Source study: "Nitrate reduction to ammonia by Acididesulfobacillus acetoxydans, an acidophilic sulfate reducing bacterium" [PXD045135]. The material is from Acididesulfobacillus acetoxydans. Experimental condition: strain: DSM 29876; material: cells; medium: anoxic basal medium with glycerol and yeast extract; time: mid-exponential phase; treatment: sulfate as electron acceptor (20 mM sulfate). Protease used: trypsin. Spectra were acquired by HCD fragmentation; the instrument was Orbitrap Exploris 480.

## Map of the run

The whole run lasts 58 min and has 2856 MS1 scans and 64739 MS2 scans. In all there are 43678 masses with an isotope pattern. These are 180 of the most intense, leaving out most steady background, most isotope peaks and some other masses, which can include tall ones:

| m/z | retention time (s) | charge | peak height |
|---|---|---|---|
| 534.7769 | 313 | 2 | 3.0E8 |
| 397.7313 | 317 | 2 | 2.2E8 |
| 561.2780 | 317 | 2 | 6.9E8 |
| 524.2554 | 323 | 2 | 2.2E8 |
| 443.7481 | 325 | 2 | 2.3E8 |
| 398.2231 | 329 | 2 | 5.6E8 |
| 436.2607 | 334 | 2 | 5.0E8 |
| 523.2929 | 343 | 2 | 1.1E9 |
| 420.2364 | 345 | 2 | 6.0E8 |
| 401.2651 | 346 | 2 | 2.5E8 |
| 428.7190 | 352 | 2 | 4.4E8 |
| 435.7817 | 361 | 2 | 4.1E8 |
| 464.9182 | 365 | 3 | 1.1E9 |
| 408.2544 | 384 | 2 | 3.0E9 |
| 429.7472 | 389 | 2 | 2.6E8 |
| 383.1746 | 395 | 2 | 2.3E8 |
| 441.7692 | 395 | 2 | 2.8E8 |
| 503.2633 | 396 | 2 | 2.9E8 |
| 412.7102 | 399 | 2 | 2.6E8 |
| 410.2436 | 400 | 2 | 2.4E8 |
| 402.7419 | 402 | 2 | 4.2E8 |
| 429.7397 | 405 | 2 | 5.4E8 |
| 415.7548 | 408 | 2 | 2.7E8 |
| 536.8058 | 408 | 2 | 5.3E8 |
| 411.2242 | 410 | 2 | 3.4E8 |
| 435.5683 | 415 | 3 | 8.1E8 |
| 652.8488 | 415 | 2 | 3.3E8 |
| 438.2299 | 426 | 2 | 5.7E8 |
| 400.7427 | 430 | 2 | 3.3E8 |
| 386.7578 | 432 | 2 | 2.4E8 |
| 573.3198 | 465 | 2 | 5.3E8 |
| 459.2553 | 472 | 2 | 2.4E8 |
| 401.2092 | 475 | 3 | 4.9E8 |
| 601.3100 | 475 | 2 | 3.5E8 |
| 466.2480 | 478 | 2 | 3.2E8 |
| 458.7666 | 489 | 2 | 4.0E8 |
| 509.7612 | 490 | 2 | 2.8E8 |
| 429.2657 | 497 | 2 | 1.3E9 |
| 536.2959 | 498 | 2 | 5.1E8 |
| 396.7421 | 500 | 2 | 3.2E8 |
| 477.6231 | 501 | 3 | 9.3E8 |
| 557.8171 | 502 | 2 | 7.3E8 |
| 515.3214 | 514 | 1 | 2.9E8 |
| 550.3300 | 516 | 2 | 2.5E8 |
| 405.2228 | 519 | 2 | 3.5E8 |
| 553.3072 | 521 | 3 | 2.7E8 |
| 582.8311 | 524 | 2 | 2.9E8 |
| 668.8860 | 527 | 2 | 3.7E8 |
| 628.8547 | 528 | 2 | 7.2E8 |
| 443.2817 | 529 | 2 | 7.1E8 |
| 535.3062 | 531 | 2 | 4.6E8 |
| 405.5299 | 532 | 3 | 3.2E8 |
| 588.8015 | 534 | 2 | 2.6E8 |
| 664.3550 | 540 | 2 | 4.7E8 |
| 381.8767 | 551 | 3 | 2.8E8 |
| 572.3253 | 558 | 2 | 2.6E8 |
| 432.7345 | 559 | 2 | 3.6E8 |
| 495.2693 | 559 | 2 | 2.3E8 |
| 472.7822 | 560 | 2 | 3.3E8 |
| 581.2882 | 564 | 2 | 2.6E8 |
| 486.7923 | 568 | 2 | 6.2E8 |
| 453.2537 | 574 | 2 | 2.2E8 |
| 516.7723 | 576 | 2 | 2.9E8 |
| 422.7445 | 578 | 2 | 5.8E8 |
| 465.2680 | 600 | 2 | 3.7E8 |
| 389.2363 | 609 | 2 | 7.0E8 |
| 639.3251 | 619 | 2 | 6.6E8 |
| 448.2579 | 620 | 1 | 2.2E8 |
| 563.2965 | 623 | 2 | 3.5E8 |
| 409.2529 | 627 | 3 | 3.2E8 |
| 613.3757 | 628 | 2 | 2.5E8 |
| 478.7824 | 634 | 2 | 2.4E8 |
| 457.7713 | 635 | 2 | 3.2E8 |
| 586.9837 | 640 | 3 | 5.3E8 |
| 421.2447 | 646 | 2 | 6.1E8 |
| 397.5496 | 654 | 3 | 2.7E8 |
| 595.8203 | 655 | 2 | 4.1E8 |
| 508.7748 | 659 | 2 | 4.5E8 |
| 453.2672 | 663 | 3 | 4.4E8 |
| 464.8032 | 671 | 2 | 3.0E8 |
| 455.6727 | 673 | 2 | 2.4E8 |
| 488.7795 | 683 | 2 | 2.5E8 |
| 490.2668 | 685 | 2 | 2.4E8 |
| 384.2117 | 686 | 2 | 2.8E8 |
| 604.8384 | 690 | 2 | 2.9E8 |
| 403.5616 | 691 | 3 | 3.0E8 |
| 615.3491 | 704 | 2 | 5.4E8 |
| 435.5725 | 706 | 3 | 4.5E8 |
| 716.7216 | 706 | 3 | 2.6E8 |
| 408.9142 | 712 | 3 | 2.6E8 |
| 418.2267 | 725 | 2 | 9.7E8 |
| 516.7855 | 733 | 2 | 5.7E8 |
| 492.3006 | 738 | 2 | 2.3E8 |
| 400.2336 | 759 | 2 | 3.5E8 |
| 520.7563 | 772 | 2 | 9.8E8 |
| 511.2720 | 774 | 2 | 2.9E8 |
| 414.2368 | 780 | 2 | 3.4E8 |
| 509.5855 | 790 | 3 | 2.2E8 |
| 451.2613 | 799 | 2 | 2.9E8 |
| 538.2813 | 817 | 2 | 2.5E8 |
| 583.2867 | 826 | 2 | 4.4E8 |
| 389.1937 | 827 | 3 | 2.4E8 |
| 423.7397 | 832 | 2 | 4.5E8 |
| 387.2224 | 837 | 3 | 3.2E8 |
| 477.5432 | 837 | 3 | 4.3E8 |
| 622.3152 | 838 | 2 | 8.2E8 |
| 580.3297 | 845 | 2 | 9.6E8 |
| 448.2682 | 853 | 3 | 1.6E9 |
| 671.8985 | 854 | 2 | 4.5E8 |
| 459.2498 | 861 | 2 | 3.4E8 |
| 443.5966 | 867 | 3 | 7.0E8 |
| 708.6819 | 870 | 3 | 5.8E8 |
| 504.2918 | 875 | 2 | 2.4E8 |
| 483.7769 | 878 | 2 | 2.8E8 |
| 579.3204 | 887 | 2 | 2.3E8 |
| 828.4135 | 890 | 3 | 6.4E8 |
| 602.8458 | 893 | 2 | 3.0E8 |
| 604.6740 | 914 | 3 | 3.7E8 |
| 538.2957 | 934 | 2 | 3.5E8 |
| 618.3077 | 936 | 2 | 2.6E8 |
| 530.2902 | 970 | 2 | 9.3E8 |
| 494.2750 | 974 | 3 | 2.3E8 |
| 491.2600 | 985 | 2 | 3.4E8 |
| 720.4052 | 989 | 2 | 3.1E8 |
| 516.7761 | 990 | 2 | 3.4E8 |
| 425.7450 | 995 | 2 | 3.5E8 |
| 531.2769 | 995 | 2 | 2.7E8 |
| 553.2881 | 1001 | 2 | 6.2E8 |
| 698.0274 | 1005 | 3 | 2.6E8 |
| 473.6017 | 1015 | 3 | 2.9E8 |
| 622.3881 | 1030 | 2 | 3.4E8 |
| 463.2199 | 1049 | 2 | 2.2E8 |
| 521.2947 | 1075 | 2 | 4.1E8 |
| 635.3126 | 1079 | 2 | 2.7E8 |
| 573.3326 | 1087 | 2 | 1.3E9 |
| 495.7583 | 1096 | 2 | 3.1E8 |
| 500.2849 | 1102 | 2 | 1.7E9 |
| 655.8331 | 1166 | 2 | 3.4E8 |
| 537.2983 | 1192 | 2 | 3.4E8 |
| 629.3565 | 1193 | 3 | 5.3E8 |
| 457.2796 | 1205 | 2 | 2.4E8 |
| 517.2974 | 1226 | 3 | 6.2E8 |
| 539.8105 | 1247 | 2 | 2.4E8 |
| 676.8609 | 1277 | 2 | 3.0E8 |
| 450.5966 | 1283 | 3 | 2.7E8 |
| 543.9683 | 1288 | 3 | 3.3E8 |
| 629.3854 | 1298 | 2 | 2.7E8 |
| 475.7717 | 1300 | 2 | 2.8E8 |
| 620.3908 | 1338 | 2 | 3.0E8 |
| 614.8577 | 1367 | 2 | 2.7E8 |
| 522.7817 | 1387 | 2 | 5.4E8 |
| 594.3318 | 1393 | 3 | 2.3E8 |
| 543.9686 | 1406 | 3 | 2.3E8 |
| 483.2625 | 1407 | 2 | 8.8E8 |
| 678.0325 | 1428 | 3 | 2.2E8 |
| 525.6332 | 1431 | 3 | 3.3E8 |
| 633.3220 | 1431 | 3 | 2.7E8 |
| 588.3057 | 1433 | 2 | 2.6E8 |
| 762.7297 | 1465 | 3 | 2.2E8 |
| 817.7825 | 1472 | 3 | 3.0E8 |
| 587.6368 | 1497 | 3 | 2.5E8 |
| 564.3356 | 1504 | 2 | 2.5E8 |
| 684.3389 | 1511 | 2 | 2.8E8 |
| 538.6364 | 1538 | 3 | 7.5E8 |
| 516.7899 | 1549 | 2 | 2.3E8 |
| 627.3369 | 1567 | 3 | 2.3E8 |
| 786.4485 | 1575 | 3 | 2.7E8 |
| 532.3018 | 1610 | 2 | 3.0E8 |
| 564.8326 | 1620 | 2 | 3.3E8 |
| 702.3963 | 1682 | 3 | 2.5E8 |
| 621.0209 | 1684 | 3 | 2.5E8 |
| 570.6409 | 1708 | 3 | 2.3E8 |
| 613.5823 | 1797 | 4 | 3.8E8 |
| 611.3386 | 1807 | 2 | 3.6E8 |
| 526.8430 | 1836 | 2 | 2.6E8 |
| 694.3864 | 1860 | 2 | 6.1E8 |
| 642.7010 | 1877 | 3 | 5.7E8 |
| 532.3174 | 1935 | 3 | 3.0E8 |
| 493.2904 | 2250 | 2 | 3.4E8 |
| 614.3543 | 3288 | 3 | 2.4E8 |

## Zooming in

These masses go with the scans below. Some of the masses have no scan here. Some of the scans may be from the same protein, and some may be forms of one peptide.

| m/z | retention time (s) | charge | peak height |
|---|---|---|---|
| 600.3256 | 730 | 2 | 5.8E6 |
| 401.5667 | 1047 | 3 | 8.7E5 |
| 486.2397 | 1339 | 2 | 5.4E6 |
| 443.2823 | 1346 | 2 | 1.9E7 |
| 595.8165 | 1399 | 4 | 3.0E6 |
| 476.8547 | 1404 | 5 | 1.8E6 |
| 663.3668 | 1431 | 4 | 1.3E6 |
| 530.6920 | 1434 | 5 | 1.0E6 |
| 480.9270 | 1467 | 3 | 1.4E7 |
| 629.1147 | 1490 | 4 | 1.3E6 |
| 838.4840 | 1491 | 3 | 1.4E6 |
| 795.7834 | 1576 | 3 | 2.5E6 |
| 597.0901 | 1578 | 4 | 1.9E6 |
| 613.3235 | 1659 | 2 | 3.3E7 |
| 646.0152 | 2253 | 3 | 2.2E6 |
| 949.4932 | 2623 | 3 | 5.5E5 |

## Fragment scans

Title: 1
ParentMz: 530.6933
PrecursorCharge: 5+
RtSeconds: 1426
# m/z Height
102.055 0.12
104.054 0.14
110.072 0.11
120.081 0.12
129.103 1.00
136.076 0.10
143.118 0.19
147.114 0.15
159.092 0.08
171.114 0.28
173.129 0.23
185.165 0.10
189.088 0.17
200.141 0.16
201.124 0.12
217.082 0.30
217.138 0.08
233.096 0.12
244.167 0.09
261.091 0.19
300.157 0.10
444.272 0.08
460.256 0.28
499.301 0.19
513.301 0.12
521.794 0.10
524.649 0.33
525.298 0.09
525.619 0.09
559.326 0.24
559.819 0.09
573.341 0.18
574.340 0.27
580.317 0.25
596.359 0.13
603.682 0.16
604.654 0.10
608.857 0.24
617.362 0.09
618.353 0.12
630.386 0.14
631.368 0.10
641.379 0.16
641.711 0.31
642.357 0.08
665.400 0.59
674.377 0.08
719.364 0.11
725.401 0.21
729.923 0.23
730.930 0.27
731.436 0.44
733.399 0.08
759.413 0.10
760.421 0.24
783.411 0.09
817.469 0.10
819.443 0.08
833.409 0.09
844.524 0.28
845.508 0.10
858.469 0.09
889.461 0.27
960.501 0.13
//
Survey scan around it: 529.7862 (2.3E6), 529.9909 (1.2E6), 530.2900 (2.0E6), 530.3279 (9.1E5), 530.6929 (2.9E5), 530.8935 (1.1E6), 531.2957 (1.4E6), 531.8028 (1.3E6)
Leading candidate: LRQTPEIVFKYDPSIEHGAHIAK
Certainty: strong, 90%
Also possible: none
Source protein: Ribosome-binding factor A (rbfA, A0A8S0XZP9)
Labelled peaks: 102.055 [immonium E], 110.072 [immonium H], 120.081 [immonium F], 129.103 [y1-H2O], 136.076 [immonium Y], 147.114 [y1], 200.141 [y2-H2O], 201.124 [y2-NH3], 499.301 [b4], 580.317 [y11++], 596.359 [b5], 604.654 [y16+++], 642.357 [y17+++], 719.364 [y13++], 725.401 [b6], 783.411 [y14++]

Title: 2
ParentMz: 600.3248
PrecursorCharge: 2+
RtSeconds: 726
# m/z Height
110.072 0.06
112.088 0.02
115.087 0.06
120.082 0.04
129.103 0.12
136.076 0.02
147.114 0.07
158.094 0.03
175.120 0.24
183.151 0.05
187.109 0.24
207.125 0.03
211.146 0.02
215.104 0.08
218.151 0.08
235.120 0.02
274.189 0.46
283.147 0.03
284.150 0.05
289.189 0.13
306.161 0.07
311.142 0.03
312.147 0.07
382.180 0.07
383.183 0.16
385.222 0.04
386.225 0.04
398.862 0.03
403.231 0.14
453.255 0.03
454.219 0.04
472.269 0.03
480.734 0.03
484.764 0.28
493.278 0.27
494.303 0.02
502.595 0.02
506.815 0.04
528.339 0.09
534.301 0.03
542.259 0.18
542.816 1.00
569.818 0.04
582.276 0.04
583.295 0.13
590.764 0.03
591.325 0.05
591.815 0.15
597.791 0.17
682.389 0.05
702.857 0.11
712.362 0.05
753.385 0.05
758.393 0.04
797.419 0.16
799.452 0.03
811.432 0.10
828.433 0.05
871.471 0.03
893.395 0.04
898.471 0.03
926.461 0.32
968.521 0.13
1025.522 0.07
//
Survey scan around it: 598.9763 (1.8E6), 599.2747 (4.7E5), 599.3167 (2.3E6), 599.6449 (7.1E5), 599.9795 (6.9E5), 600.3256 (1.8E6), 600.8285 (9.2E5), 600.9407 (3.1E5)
Leading candidate: DVPIRTDEVR
Certainty: very strong, 99%
Also possible: none
Source protein: RNA 2',3'-cyclic phosphodiesterase (DEACI_0345, A0A8S0X6E8)
Labelled peaks: 112.088 [immonium R-NH3], 158.094 [y1-NH3], 175.120 [y1], 183.151 [int PI-CO], 187.109 [a2], 211.146 [int PI], 215.104 [b2], 274.189 [y2], 385.222 [y3-H2O], 403.231 [y3], 484.764 [y8-NH3++], 493.278 [y8++], 534.301 [y9-NH3++], 542.816 [y9++], 591.325 [precursor-H2O++], 591.815 [precursor-NH3++], 682.389 [b6], 712.362 [int PIRTDE], 797.419 [b7], 871.471 [y7-NH3], 898.471 [a8], 926.461 [b8], 968.521 [y8-NH3], 1025.522 [b9]

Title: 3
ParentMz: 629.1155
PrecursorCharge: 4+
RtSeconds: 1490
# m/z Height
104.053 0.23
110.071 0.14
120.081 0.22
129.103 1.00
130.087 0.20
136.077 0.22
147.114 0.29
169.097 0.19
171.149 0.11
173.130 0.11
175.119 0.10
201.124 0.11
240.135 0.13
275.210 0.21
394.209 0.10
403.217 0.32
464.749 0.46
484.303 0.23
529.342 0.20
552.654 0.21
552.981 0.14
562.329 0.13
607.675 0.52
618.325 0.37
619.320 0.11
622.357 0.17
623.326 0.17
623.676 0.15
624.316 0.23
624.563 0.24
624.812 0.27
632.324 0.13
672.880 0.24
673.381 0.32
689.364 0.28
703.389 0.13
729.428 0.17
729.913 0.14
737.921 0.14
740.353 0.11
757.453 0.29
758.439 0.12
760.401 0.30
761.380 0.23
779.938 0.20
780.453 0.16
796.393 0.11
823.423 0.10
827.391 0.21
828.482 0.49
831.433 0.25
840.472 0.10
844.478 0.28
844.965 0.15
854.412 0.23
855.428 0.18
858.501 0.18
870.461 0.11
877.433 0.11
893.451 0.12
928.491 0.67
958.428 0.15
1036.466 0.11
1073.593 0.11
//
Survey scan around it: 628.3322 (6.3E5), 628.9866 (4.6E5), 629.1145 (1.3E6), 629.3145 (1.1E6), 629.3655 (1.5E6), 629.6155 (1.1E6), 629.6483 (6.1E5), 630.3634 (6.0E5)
Leading candidate: KLSSLLDTPTITGLNKQVDVDKK
Certainty: very strong, 99%
Also possible: none
Source protein: Periplasmic glycine betaine/choline-binding (Lipo)protein of an ABC-type transport system (Osmoprotectant binding protein) (DEACI_1148, A0A8S0Y2B3)
Labelled peaks: 129.103 [y1-H2O], 130.087 [y1-NH3], 147.114 [y1], 275.210 [y2], 529.342 [b5], 552.654 [y15+++], 622.357 [y11++], 672.880 [y12++], 673.381 [y12++ iso1], 703.389 [y6], 729.428 [y13++], 757.453 [b7], 779.938 [y14++], 828.482 [y15++], 840.472 [b8-H2O], 858.501 [b8], 1073.593 [y9]
Likely also present: AQAGEALEGMPAAAGDSLAR, 3+, precursor 629.31. Ions: 175.119 [y1], 618.325 [y6], 689.364 [y7], 760.401 [y8], 827.391 [b9], 831.433 [y9], 928.491 [y10]

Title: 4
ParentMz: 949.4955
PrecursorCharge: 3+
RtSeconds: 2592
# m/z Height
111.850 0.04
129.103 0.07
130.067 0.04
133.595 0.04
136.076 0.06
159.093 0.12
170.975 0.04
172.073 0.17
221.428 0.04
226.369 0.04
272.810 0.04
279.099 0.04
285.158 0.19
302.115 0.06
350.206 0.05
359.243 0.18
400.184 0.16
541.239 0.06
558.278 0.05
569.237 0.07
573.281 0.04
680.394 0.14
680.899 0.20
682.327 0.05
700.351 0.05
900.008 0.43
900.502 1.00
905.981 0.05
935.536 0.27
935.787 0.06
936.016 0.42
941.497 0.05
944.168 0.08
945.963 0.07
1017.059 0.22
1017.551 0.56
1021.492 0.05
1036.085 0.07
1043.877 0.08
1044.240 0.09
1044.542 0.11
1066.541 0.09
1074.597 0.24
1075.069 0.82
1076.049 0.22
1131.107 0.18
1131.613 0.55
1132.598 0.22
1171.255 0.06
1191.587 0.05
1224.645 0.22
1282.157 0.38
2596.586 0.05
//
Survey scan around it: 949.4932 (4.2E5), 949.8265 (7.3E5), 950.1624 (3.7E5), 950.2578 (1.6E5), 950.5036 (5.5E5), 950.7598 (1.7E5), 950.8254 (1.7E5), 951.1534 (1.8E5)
Leading candidate: NGIDWLDYAPLNDTYGIVVRPDIAR
Certainty: strong, 90%
Also possible: none
Source protein: Periplasmic glycine betaine/choline-binding (Lipo)protein of an ABC-type transport system (Osmoprotectant binding protein) (DEACI_1148, A0A8S0Y2B3)
Labelled peaks: 136.076 [immonium Y], 159.093 [immonium W], 172.073 [b2], 285.158 [b3], 359.243 [y3], 400.184 [b4], 569.237 [b5-NH3], 680.394 [y12++], 680.899 [y12++ iso1], 682.327 [b6-NH3], 900.008 [y16++], 1017.059 [y18++], 1131.107 [y20++]

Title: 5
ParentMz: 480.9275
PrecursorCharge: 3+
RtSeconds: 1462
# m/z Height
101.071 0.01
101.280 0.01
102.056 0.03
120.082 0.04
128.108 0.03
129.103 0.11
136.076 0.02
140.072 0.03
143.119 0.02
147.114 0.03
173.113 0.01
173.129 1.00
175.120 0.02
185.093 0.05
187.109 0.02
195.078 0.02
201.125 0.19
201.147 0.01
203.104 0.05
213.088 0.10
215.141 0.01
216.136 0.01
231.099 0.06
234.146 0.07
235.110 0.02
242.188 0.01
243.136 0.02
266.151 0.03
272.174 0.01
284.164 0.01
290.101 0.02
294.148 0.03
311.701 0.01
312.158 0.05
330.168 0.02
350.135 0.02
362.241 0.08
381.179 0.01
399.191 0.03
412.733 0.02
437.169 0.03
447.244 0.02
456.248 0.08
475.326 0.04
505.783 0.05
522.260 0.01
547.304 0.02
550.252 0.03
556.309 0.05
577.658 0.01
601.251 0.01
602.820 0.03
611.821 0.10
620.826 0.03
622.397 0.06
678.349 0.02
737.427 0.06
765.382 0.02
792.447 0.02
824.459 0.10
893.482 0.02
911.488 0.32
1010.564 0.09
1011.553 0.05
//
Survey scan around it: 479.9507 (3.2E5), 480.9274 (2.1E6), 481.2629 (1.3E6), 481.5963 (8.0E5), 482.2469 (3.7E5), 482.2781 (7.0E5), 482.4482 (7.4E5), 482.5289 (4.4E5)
Leading candidate: SIETVSSDFLKSK
Certainty: very strong, 99%
Also possible: none
Source protein: Periplasmic glycine betaine/choline-binding (Lipo)protein of an ABC-type transport system (Osmoprotectant binding protein) (DEACI_1148, A0A8S0Y2B3)
Labelled peaks: 102.056 [immonium E], 120.082 [immonium F], 129.103 [y1-H2O], 147.114 [y1], 173.113 [y3-NH3++], 173.129 [a2], 187.109 [int VS], 201.125 [b2], 203.104 [int ET-CO], 213.088 [int ET-H2O], 215.141 [int IE-CO], 216.136 [y2-H2O], 231.099 [int ET], 234.146 [y2], 242.188 [int LK], 243.136 [int IE], 290.101 [int SSD], 311.701 [y5++], 312.158 [b3-H2O], 330.168 [b3], 350.135 [int SDF], 362.241 [y3], 412.733 [y7++], 437.169 [int SSDF], 447.244 [y8-H2O++], 456.248 [y8++], 475.326 [y4], 505.783 [y9++], 547.304 [y10-H2O++], 556.309 [y10++], 611.821 [y11-H2O++], 620.826 [y11++], 622.397 [y5], 737.427 [y6], 824.459 [y7], 893.482 [y8-H2O], 911.488 [y8], 1010.564 [y9]

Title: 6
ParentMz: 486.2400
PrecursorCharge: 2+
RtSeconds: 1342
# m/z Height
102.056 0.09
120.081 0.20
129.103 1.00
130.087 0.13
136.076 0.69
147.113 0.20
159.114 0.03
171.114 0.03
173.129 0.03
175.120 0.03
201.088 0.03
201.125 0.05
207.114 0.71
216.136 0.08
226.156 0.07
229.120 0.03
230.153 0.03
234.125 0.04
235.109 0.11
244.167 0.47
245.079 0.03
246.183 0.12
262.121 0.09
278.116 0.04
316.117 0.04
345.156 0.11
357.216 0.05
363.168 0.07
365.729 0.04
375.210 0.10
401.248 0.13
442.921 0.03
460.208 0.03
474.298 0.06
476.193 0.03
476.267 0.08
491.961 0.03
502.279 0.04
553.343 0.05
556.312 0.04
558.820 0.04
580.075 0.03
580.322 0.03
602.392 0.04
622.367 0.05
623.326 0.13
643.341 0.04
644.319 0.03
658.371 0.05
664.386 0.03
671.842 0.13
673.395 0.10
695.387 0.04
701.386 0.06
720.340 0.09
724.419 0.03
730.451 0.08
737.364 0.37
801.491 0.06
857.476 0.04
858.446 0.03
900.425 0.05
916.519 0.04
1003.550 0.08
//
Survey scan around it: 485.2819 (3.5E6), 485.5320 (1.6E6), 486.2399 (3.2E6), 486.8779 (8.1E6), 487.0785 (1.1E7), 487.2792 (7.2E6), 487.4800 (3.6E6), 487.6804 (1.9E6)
Leading candidate: AYNFTMPK
Certainty: very strong, 99%
Also possible: none
Source protein: Periplasmic glycine betaine/choline-binding (Lipo)protein of an ABC-type transport system (Osmoprotectant binding protein) (DEACI_1148, A0A8S0Y2B3)
Labelled peaks: 120.081 [immonium F], 129.103 [y1-H2O], 130.087 [y1-NH3], 136.076 [immonium Y], 147.113 [y1], 207.114 [a2], 226.156 [y2-H2O], 234.125 [int NF-CO], 235.109 [b2], 244.167 [y2], 262.121 [int NF], 278.116 [int YN], 345.156 [int NFT-H2O], 363.168 [int NFT], 375.210 [y3], 623.326 [y5], 720.340 [y6-NH3], 737.364 [y6], 900.425 [y7]

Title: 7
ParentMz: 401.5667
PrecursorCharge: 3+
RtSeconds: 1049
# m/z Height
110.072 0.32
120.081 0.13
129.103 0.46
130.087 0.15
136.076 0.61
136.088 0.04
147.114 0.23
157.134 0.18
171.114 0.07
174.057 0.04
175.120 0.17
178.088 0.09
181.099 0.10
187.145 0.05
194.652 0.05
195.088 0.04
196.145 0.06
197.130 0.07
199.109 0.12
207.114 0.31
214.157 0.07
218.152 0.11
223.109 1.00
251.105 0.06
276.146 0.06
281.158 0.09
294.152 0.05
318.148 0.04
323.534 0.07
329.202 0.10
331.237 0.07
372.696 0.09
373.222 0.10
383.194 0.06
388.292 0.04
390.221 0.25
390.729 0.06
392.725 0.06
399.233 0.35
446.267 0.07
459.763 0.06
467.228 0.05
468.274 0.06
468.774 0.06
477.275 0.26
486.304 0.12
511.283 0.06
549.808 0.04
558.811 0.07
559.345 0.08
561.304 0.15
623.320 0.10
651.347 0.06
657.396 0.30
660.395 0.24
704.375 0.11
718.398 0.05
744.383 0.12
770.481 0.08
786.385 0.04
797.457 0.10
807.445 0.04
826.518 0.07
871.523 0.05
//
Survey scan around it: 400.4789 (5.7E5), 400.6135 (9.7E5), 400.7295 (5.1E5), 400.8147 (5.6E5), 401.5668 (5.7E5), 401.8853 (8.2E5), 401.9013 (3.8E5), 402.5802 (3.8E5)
Leading candidate: AYPTLPGDLKK
Certainty: very strong, 99%
Also possible: none
Source protein: Periplasmic glycine betaine/choline-binding (Lipo)protein of an ABC-type transport system (Osmoprotectant binding protein) (DEACI_1148, A0A8S0Y2B3)
Labelled peaks: 129.103 [y1-H2O], 130.087 [y1-NH3], 136.076 [immonium Y], 147.114 [y1], 194.652 [y3++], 207.114 [a2], 323.534 [y9+++], 329.202 [y6++], 383.194 [int LPGD], 388.292 [y3], 657.396 [y6], 770.481 [y7], 871.523 [y8]
Likely also present: SYGVHTLDLAK, 3+, precursor 401.89. Ions: 218.152 [y2], 251.105 [b2], 331.237 [y3], 446.267 [y4], 559.345 [y5], 660.395 [y6], 797.457 [y7]

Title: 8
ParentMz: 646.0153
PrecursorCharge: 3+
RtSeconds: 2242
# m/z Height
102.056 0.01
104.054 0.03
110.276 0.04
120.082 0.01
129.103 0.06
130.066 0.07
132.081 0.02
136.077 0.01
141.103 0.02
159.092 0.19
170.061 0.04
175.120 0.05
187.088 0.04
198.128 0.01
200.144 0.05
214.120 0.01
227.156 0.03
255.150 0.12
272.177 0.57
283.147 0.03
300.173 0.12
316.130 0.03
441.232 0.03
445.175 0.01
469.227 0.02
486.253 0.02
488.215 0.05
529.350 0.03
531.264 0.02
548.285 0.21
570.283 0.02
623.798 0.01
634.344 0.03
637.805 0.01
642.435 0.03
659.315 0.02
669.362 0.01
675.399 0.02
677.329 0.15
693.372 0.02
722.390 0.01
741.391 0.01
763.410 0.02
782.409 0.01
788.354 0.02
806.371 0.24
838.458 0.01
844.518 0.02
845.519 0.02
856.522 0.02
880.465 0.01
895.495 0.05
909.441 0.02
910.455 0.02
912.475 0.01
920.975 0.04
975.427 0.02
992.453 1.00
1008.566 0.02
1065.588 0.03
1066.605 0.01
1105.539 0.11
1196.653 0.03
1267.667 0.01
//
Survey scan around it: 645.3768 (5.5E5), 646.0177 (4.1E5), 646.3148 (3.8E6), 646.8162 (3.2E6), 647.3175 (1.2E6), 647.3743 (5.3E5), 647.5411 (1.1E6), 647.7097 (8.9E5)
Leading candidate: QDLVNVAMGLGYDTLKAK
Certainty: strong, 90%
Also possible: none
Source protein: Periplasmic glycine betaine/choline-binding (Lipo)protein of an ABC-type transport system (Osmoprotectant binding protein) (DEACI_1148, A0A8S0Y2B3)
Labelled peaks: 104.054 [immonium M], 129.103 [y1-H2O], 136.077 [immonium Y], 272.177 [y5-NH3++], 570.283 [b5], 634.344 [y12++], 669.362 [b6], 675.399 [y6], 722.390 [b7-H2O], 838.458 [y7], 895.495 [y8], 910.455 [b9-H2O], 1008.566 [y9], 1065.588 [y10], 1196.653 [y11], 1267.667 [y12]

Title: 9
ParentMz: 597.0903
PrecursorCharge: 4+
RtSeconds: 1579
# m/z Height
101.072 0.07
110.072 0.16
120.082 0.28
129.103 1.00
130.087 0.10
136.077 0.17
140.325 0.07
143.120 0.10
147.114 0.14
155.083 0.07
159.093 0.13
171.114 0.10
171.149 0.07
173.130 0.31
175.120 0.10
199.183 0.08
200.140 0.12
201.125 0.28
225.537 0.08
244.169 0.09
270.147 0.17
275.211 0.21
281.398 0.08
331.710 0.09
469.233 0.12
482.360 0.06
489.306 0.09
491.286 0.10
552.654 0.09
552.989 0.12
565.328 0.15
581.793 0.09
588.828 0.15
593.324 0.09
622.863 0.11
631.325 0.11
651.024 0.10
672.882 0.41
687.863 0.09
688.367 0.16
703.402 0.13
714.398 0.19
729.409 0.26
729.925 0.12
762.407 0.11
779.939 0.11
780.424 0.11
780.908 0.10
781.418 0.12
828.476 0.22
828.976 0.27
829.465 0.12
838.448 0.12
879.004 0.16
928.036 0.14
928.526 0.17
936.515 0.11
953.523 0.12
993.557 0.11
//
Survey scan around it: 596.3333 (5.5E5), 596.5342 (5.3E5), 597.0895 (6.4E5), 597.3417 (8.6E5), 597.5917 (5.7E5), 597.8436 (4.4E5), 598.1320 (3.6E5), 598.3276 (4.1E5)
Relative to scan 3, the neutral mass is about 128.10 Da lighter. Shared peaks include scan 3's y1, y2, y6, y12++, y15++ and y15+++.
Leading candidate: LSSLLDTPTITGLNKQVDVDKK
Certainty: very strong, 99%
Also possible: none
Source protein: Periplasmic glycine betaine/choline-binding (Lipo)protein of an ABC-type transport system (Osmoprotectant binding protein) (DEACI_1148, A0A8S0Y2B3)
Labelled peaks: 101.072 [immonium Q], 129.103 [y1-H2O], 130.087 [y1-NH3], 147.114 [y1], 173.130 [a2], 201.125 [b2], 270.147 [b3-H2O], 275.211 [y2], 489.306 [y4], 552.654 [y15+++], 552.989 [y15+++ iso1], 672.882 [y12++], 703.402 [y6], 828.476 [y15++], 828.976 [y15++ iso1], 879.004 [y16++], 936.515 [y17++]

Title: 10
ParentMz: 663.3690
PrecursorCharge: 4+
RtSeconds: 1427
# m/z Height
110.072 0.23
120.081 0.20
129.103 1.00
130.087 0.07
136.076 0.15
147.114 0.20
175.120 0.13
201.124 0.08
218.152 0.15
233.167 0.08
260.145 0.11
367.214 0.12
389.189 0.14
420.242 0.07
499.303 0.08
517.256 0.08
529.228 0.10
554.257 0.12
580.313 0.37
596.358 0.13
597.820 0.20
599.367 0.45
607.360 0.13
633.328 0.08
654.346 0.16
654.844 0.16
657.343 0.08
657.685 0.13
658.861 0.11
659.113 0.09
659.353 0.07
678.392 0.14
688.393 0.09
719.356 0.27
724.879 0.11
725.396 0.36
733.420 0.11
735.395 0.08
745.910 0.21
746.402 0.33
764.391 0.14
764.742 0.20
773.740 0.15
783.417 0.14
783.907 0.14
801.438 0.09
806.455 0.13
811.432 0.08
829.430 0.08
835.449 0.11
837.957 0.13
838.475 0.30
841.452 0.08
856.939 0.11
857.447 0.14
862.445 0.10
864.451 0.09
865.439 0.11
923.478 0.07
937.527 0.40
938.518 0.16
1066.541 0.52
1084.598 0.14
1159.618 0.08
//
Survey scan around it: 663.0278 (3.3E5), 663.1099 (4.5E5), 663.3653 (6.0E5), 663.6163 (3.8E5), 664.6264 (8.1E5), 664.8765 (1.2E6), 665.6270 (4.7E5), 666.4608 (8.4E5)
Leading candidate: LRQTPEIVFKYDPSIEHGAHIAK with an M+1 precursor
Certainty: strong, 90%
Also possible: none
Source protein: Ribosome-binding factor A (rbfA, A0A8S0XZP9)
Labelled peaks: 110.072 [immonium H], 120.081 [immonium F], 129.103 [y1-H2O], 130.087 [y1-NH3], 136.076 [immonium Y], 147.114 [y1], 201.124 [y2-NH3], 218.152 [y2], 367.214 [y7++], 499.303 [b4], 580.313 [y11++], 596.358 [b5], 658.861 [precursor-NH3++++], 659.113 [precursor-NH3++++ iso1], 688.393 [b11++], 719.356 [y13++], 725.396 [b6], 733.420 [y7], 745.910 [b12++], 773.740 [b20+++], 783.417 [y14++], 811.432 [b21+++], 829.430 [b14-NH3++], 837.957 [b14++], 838.475 [b7], 856.939 [y15++], 857.447 [y15++ iso1], 862.445 [y8], 1084.598 [b9], 1159.618 [y11]

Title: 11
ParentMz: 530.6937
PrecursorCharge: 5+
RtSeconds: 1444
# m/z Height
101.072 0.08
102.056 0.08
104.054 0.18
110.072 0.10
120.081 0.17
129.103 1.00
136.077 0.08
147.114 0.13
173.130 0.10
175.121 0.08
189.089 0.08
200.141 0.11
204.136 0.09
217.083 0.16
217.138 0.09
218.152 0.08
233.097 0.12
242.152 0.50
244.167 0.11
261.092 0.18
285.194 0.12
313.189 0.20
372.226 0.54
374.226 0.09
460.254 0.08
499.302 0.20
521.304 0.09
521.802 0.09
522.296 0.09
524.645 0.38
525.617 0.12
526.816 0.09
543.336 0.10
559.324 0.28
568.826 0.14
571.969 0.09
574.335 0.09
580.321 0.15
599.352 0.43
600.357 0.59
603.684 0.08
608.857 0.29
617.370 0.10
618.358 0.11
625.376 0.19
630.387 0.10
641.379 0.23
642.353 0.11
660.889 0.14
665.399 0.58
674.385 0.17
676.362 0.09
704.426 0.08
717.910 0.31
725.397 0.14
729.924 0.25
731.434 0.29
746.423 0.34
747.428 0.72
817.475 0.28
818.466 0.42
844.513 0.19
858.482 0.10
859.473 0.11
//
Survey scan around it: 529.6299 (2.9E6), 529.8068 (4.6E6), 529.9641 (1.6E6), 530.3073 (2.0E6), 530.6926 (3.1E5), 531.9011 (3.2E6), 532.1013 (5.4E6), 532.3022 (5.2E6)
The same precursor as scan 1 and at about the same time. The peaks in common include that scan's b4, b6, y1, y11++ and y17+++.
Leading candidate: LRQTPEIVFKYDPSIEHGAHIAK
Certainty: weak, 60%
Also possible: other - weak, 40%
Source protein: Ribosome-binding factor A (rbfA, A0A8S0XZP9), if the peptide is right
Labelled peaks: 101.072 [immonium Q], 102.056 [immonium E], 110.072 [immonium H], 120.081 [immonium F], 129.103 [y1-H2O], 136.077 [immonium Y], 147.114 [y1], 200.141 [y2-H2O], 218.152 [y2], 499.302 [b4], 580.321 [y11++], 642.353 [y17+++], 725.397 [b6]
Likely also present: AGLAFGGIPAGK, 2+, precursor 529.81. Ions: 204.136 [y2], 242.152 [b3], 313.189 [b4], 372.226 [y4], 599.352 [y7], 746.423 [y8]

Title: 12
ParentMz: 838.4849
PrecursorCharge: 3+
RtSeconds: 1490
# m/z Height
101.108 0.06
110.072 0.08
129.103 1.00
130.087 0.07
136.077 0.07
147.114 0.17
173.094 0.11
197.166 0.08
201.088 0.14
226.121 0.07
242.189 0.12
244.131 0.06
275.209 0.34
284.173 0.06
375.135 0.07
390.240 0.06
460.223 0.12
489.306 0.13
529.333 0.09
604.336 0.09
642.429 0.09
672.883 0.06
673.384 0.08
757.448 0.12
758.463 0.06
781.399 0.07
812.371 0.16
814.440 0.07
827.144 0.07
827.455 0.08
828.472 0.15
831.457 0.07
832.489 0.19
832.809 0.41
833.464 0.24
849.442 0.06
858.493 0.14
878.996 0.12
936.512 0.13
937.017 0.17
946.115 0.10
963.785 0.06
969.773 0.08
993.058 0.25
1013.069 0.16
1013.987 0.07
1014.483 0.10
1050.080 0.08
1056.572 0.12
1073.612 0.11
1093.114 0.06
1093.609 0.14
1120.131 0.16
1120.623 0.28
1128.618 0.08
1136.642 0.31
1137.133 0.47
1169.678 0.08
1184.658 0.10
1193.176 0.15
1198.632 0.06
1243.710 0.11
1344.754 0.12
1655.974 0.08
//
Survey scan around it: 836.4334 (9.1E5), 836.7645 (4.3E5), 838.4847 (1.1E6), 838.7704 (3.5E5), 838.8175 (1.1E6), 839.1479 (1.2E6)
Same neutral mass as scan 3, in a different charge state and at about the same time. Recurring here: scan 3's b5, b7, b8, y1, y2, y9, y12++ and y15++.
Leading candidate: KLSSLLDTPTITGLNKQVDVDKK
Certainty: very strong, 99%
Also possible: none
Source protein: Periplasmic glycine betaine/choline-binding (Lipo)protein of an ABC-type transport system (Osmoprotectant binding protein) (DEACI_1148, A0A8S0Y2B3)
Labelled peaks: 101.108 [a1], 129.103 [y1-H2O], 130.087 [y1-NH3], 147.114 [y1], 242.189 [b2], 244.131 [int DK], 275.209 [y2], 390.240 [y3], 489.306 [y4], 529.333 [b5], 604.336 [y5], 642.429 [b6], 672.883 [y12++], 673.384 [y12++ iso1], 757.448 [b7], 814.440 [y7-NH3], 828.472 [y15++], 831.457 [y7], 832.489 [precursor-H2O+++], 832.809 [precursor-NH3+++], 833.464 [b16-NH3++], 858.493 [b8], 878.996 [y16++], 936.512 [y17++], 937.017 [y17++ iso1], 993.058 [y18++], 1013.069 [b19++], 1056.572 [y9-NH3], 1073.612 [y9], 1093.114 [y20++], 1093.609 [y20++ iso1], 1120.131 [b21++], 1120.623 [b21++ iso1], 1136.642 [y21++], 1169.678 [b11], 1184.658 [y22-NH3++], 1193.176 [y22++], 1243.710 [y11], 1344.754 [y12], 1655.974 [y15]

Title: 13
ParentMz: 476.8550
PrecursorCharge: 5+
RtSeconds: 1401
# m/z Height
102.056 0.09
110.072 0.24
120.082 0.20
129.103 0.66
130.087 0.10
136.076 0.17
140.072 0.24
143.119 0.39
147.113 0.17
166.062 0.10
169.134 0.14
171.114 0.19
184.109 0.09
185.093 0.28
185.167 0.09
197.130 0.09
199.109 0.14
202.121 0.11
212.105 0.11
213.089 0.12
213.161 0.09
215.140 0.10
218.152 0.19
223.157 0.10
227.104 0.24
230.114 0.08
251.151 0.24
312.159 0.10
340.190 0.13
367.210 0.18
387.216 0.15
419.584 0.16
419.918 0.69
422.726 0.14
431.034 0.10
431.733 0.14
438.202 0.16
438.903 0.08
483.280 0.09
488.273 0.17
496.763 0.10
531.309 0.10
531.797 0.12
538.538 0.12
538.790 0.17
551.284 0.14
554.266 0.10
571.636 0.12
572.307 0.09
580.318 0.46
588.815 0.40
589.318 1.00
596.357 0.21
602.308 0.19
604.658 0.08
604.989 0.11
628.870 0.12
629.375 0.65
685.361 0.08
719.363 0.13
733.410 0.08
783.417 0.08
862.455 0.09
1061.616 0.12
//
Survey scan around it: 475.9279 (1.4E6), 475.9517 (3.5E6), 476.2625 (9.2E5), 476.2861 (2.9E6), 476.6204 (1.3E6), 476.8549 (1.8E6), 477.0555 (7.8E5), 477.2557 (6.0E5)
Relative to scan 1, this peptide measures about 269.19 Da lighter. Shared peaks include that scan's y1, y11++, y13++, y14++ and y16+++. Moved by the same mass: scan 1's b4 to 230.114 (b2 here).
Leading candidate: QTPEIVFKYDPSIEHGAHIAK
Certainty: very strong, 99%
Also possible: none
Source protein: Ribosome-binding factor A (rbfA, A0A8S0XZP9)
Labelled peaks: 102.056 [immonium E], 110.072 [immonium H], 120.082 [immonium F], 129.103 [y1-H2O], 130.087 [y1-NH3], 136.076 [immonium Y], 147.113 [y1], 202.121 [a2], 212.105 [b2-H2O], 213.089 [b2-NH3], 218.152 [y2], 230.114 [b2], 340.190 [int PEI], 367.210 [y7++], 387.216 [y11+++], 422.726 [y8-H2O++], 431.034 [y19^5], 431.733 [y8++], 438.202 [b4-H2O], 488.273 [y9++], 531.797 [y10++], 551.284 [b5-H2O], 554.266 [int FKYD], 571.636 [y15+++], 580.318 [y11++], 596.357 [y6], 602.308 [b10-H2O++], 604.658 [y16+++], 604.989 [y16+++ iso1], 685.361 [y18+++], 719.363 [y13++], 733.410 [y7], 783.417 [y14++], 862.455 [y8]

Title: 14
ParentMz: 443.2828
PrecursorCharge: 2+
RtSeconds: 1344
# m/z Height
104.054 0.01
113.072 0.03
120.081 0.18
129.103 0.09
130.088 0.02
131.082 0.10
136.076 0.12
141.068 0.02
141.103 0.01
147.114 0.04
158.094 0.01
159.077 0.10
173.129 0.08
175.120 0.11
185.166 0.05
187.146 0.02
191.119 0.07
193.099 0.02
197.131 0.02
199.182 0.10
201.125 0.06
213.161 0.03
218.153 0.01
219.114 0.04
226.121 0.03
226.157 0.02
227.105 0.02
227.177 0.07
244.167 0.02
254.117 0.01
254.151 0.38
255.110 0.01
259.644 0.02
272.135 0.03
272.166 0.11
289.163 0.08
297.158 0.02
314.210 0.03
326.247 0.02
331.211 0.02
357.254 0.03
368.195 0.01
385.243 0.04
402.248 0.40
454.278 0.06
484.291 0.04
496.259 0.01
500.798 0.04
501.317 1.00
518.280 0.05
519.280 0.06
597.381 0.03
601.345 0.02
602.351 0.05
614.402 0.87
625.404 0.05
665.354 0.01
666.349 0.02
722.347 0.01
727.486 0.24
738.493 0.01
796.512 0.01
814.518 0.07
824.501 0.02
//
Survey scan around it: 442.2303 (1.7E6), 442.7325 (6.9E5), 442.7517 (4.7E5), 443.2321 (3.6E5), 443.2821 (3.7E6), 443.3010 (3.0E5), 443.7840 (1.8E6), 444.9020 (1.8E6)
Leading candidate: ASLLVLNR
Certainty: very strong, 99%
Also possible: none
Source protein: Ribosome-binding factor A (rbfA, A0A8S0XZP9)
Labelled peaks: 131.082 [a2], 141.068 [b2-H2O], 158.094 [y1-NH3], 159.077 [b2], 173.129 [int SL-CO], 175.120 [y1], 185.166 [int LV-CO], 199.182 [int LL-CO], 201.125 [int SL], 213.161 [int LV], 227.177 [int LL], 244.167 [a3], 254.151 [b3-H2O], 272.135 [y2-NH3], 289.163 [y2], 314.210 [int SLL], 326.247 [int LLV], 357.254 [a4], 385.243 [b4], 402.248 [y3], 484.291 [y4-NH3], 501.317 [y4], 597.381 [y5-NH3], 614.402 [y5], 727.486 [y6], 796.512 [y7-H2O], 814.518 [y7]

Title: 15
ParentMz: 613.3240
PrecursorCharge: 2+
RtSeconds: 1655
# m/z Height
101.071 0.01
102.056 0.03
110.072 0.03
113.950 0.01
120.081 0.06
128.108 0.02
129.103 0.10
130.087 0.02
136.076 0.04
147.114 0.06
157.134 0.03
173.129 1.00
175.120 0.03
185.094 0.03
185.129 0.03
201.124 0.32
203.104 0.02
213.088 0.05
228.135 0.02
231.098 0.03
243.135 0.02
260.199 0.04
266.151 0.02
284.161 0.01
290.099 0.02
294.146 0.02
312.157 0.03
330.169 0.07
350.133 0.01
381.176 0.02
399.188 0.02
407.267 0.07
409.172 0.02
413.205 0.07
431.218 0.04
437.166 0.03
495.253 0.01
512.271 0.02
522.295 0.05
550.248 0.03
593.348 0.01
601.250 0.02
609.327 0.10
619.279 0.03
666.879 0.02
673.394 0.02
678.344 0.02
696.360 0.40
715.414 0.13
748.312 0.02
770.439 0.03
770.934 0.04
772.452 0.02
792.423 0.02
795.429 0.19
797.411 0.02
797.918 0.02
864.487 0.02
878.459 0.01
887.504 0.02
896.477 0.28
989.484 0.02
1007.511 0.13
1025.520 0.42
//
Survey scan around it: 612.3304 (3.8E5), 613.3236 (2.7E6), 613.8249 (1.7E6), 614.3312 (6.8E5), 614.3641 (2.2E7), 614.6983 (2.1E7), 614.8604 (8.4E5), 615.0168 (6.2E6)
Compared with scan 5, this peptide measures about 215.13 Da lighter. Recurring here: that scan's b2, b3 and y1. Moved by the same mass: that scan's y4 to 260.199 (y2 here), y5 to 407.267 (y3 here), y6 to 522.295 (y4 here), y7 to 609.327 (y5 here), y8 to 696.360 (y6 here).
Leading candidate: SIETVSSDFLK
Certainty: very strong, 99%
Also possible: none
Source protein: Periplasmic glycine betaine/choline-binding (Lipo)protein of an ABC-type transport system (Osmoprotectant binding protein) (DEACI_1148, A0A8S0Y2B3)
Labelled peaks: 102.056 [immonium E], 120.081 [immonium F], 129.103 [y1-H2O], 130.087 [y1-NH3], 147.114 [y1], 173.129 [a2], 201.124 [b2], 203.104 [int ET-CO], 213.088 [int ET-H2O], 231.098 [int ET], 243.135 [int IE], 260.199 [y2], 290.099 [int SSD], 312.157 [b3-H2O], 330.169 [b3], 407.267 [y3], 413.205 [b4-H2O], 431.218 [b4], 437.166 [int SSDF], 512.271 [b5-H2O], 522.295 [y4], 609.327 [y5], 678.344 [y6-H2O], 696.360 [y6], 795.429 [y7], 878.459 [y8-H2O], 896.477 [y8], 1007.511 [y9-H2O], 1025.520 [y9]

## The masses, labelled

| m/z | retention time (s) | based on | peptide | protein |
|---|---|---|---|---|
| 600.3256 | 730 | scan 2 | DVPIRTDEVR | RNA 2',3'-cyclic phosphodiesterase (A0A8S0X6E8) |
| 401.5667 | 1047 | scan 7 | AYPTLPGDLKK | Periplasmic glycine betaine/choline-binding (Lipo)protein of an ABC-type transport system (Osmoprotectant binding protein) (A0A8S0Y2B3) |
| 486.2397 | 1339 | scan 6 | AYNFTMPK | Periplasmic glycine betaine/choline-binding (Lipo)protein of an ABC-type transport system (Osmoprotectant binding protein) (A0A8S0Y2B3) |
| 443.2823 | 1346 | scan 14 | ASLLVLNR | rbfA |
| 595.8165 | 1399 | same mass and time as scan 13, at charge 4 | QTPEIVFKYDPSIEHGAHIAK | rbfA |
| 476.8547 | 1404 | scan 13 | QTPEIVFKYDPSIEHGAHIAK | rbfA |
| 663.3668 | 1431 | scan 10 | LRQTPEIVFKYDPSIEHGAHIAK with an M+1 precursor | rbfA |
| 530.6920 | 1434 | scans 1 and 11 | LRQTPEIVFKYDPSIEHGAHIAK | rbfA |
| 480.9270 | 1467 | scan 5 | SIETVSSDFLKSK | Periplasmic glycine betaine/choline-binding (Lipo)protein of an ABC-type transport system (Osmoprotectant binding protein) (A0A8S0Y2B3) |
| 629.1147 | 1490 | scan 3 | KLSSLLDTPTITGLNKQVDVDKK | Periplasmic glycine betaine/choline-binding (Lipo)protein of an ABC-type transport system (Osmoprotectant binding protein) (A0A8S0Y2B3) |
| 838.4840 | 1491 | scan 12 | KLSSLLDTPTITGLNKQVDVDKK | Periplasmic glycine betaine/choline-binding (Lipo)protein of an ABC-type transport system (Osmoprotectant binding protein) (A0A8S0Y2B3) |
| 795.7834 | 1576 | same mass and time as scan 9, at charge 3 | LSSLLDTPTITGLNKQVDVDKK | Periplasmic glycine betaine/choline-binding (Lipo)protein of an ABC-type transport system (Osmoprotectant binding protein) (A0A8S0Y2B3) |
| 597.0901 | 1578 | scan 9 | LSSLLDTPTITGLNKQVDVDKK | Periplasmic glycine betaine/choline-binding (Lipo)protein of an ABC-type transport system (Osmoprotectant binding protein) (A0A8S0Y2B3) |
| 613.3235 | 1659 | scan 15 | SIETVSSDFLK | Periplasmic glycine betaine/choline-binding (Lipo)protein of an ABC-type transport system (Osmoprotectant binding protein) (A0A8S0Y2B3) |
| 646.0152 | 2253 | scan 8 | QDLVNVAMGLGYDTLKAK | Periplasmic glycine betaine/choline-binding (Lipo)protein of an ABC-type transport system (Osmoprotectant binding protein) (A0A8S0Y2B3) |
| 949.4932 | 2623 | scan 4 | NGIDWLDYAPLNDTYGIVVRPDIAR | Periplasmic glycine betaine/choline-binding (Lipo)protein of an ABC-type transport system (Osmoprotectant binding protein) (A0A8S0Y2B3) |

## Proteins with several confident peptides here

- Scans 1, 10, 13 and 14: 3 peptides of Ribosome-binding factor A (rbfA, A0A8S0XZP9). These scans cover residues 62-69 and 84-106 of its 122 residues. Scan 11 may belong here too.
- Scans 3, 4, 5, 6, 7, 8, 9, 12 and 15: 8 peptides of Periplasmic glycine betaine/choline-binding (Lipo)protein of an ABC-type transport system (Osmoprotectant binding protein) (DEACI_1148, A0A8S0Y2B3). These scans cover residues 136-160, 201-226 and 271-316 of its 320 residues.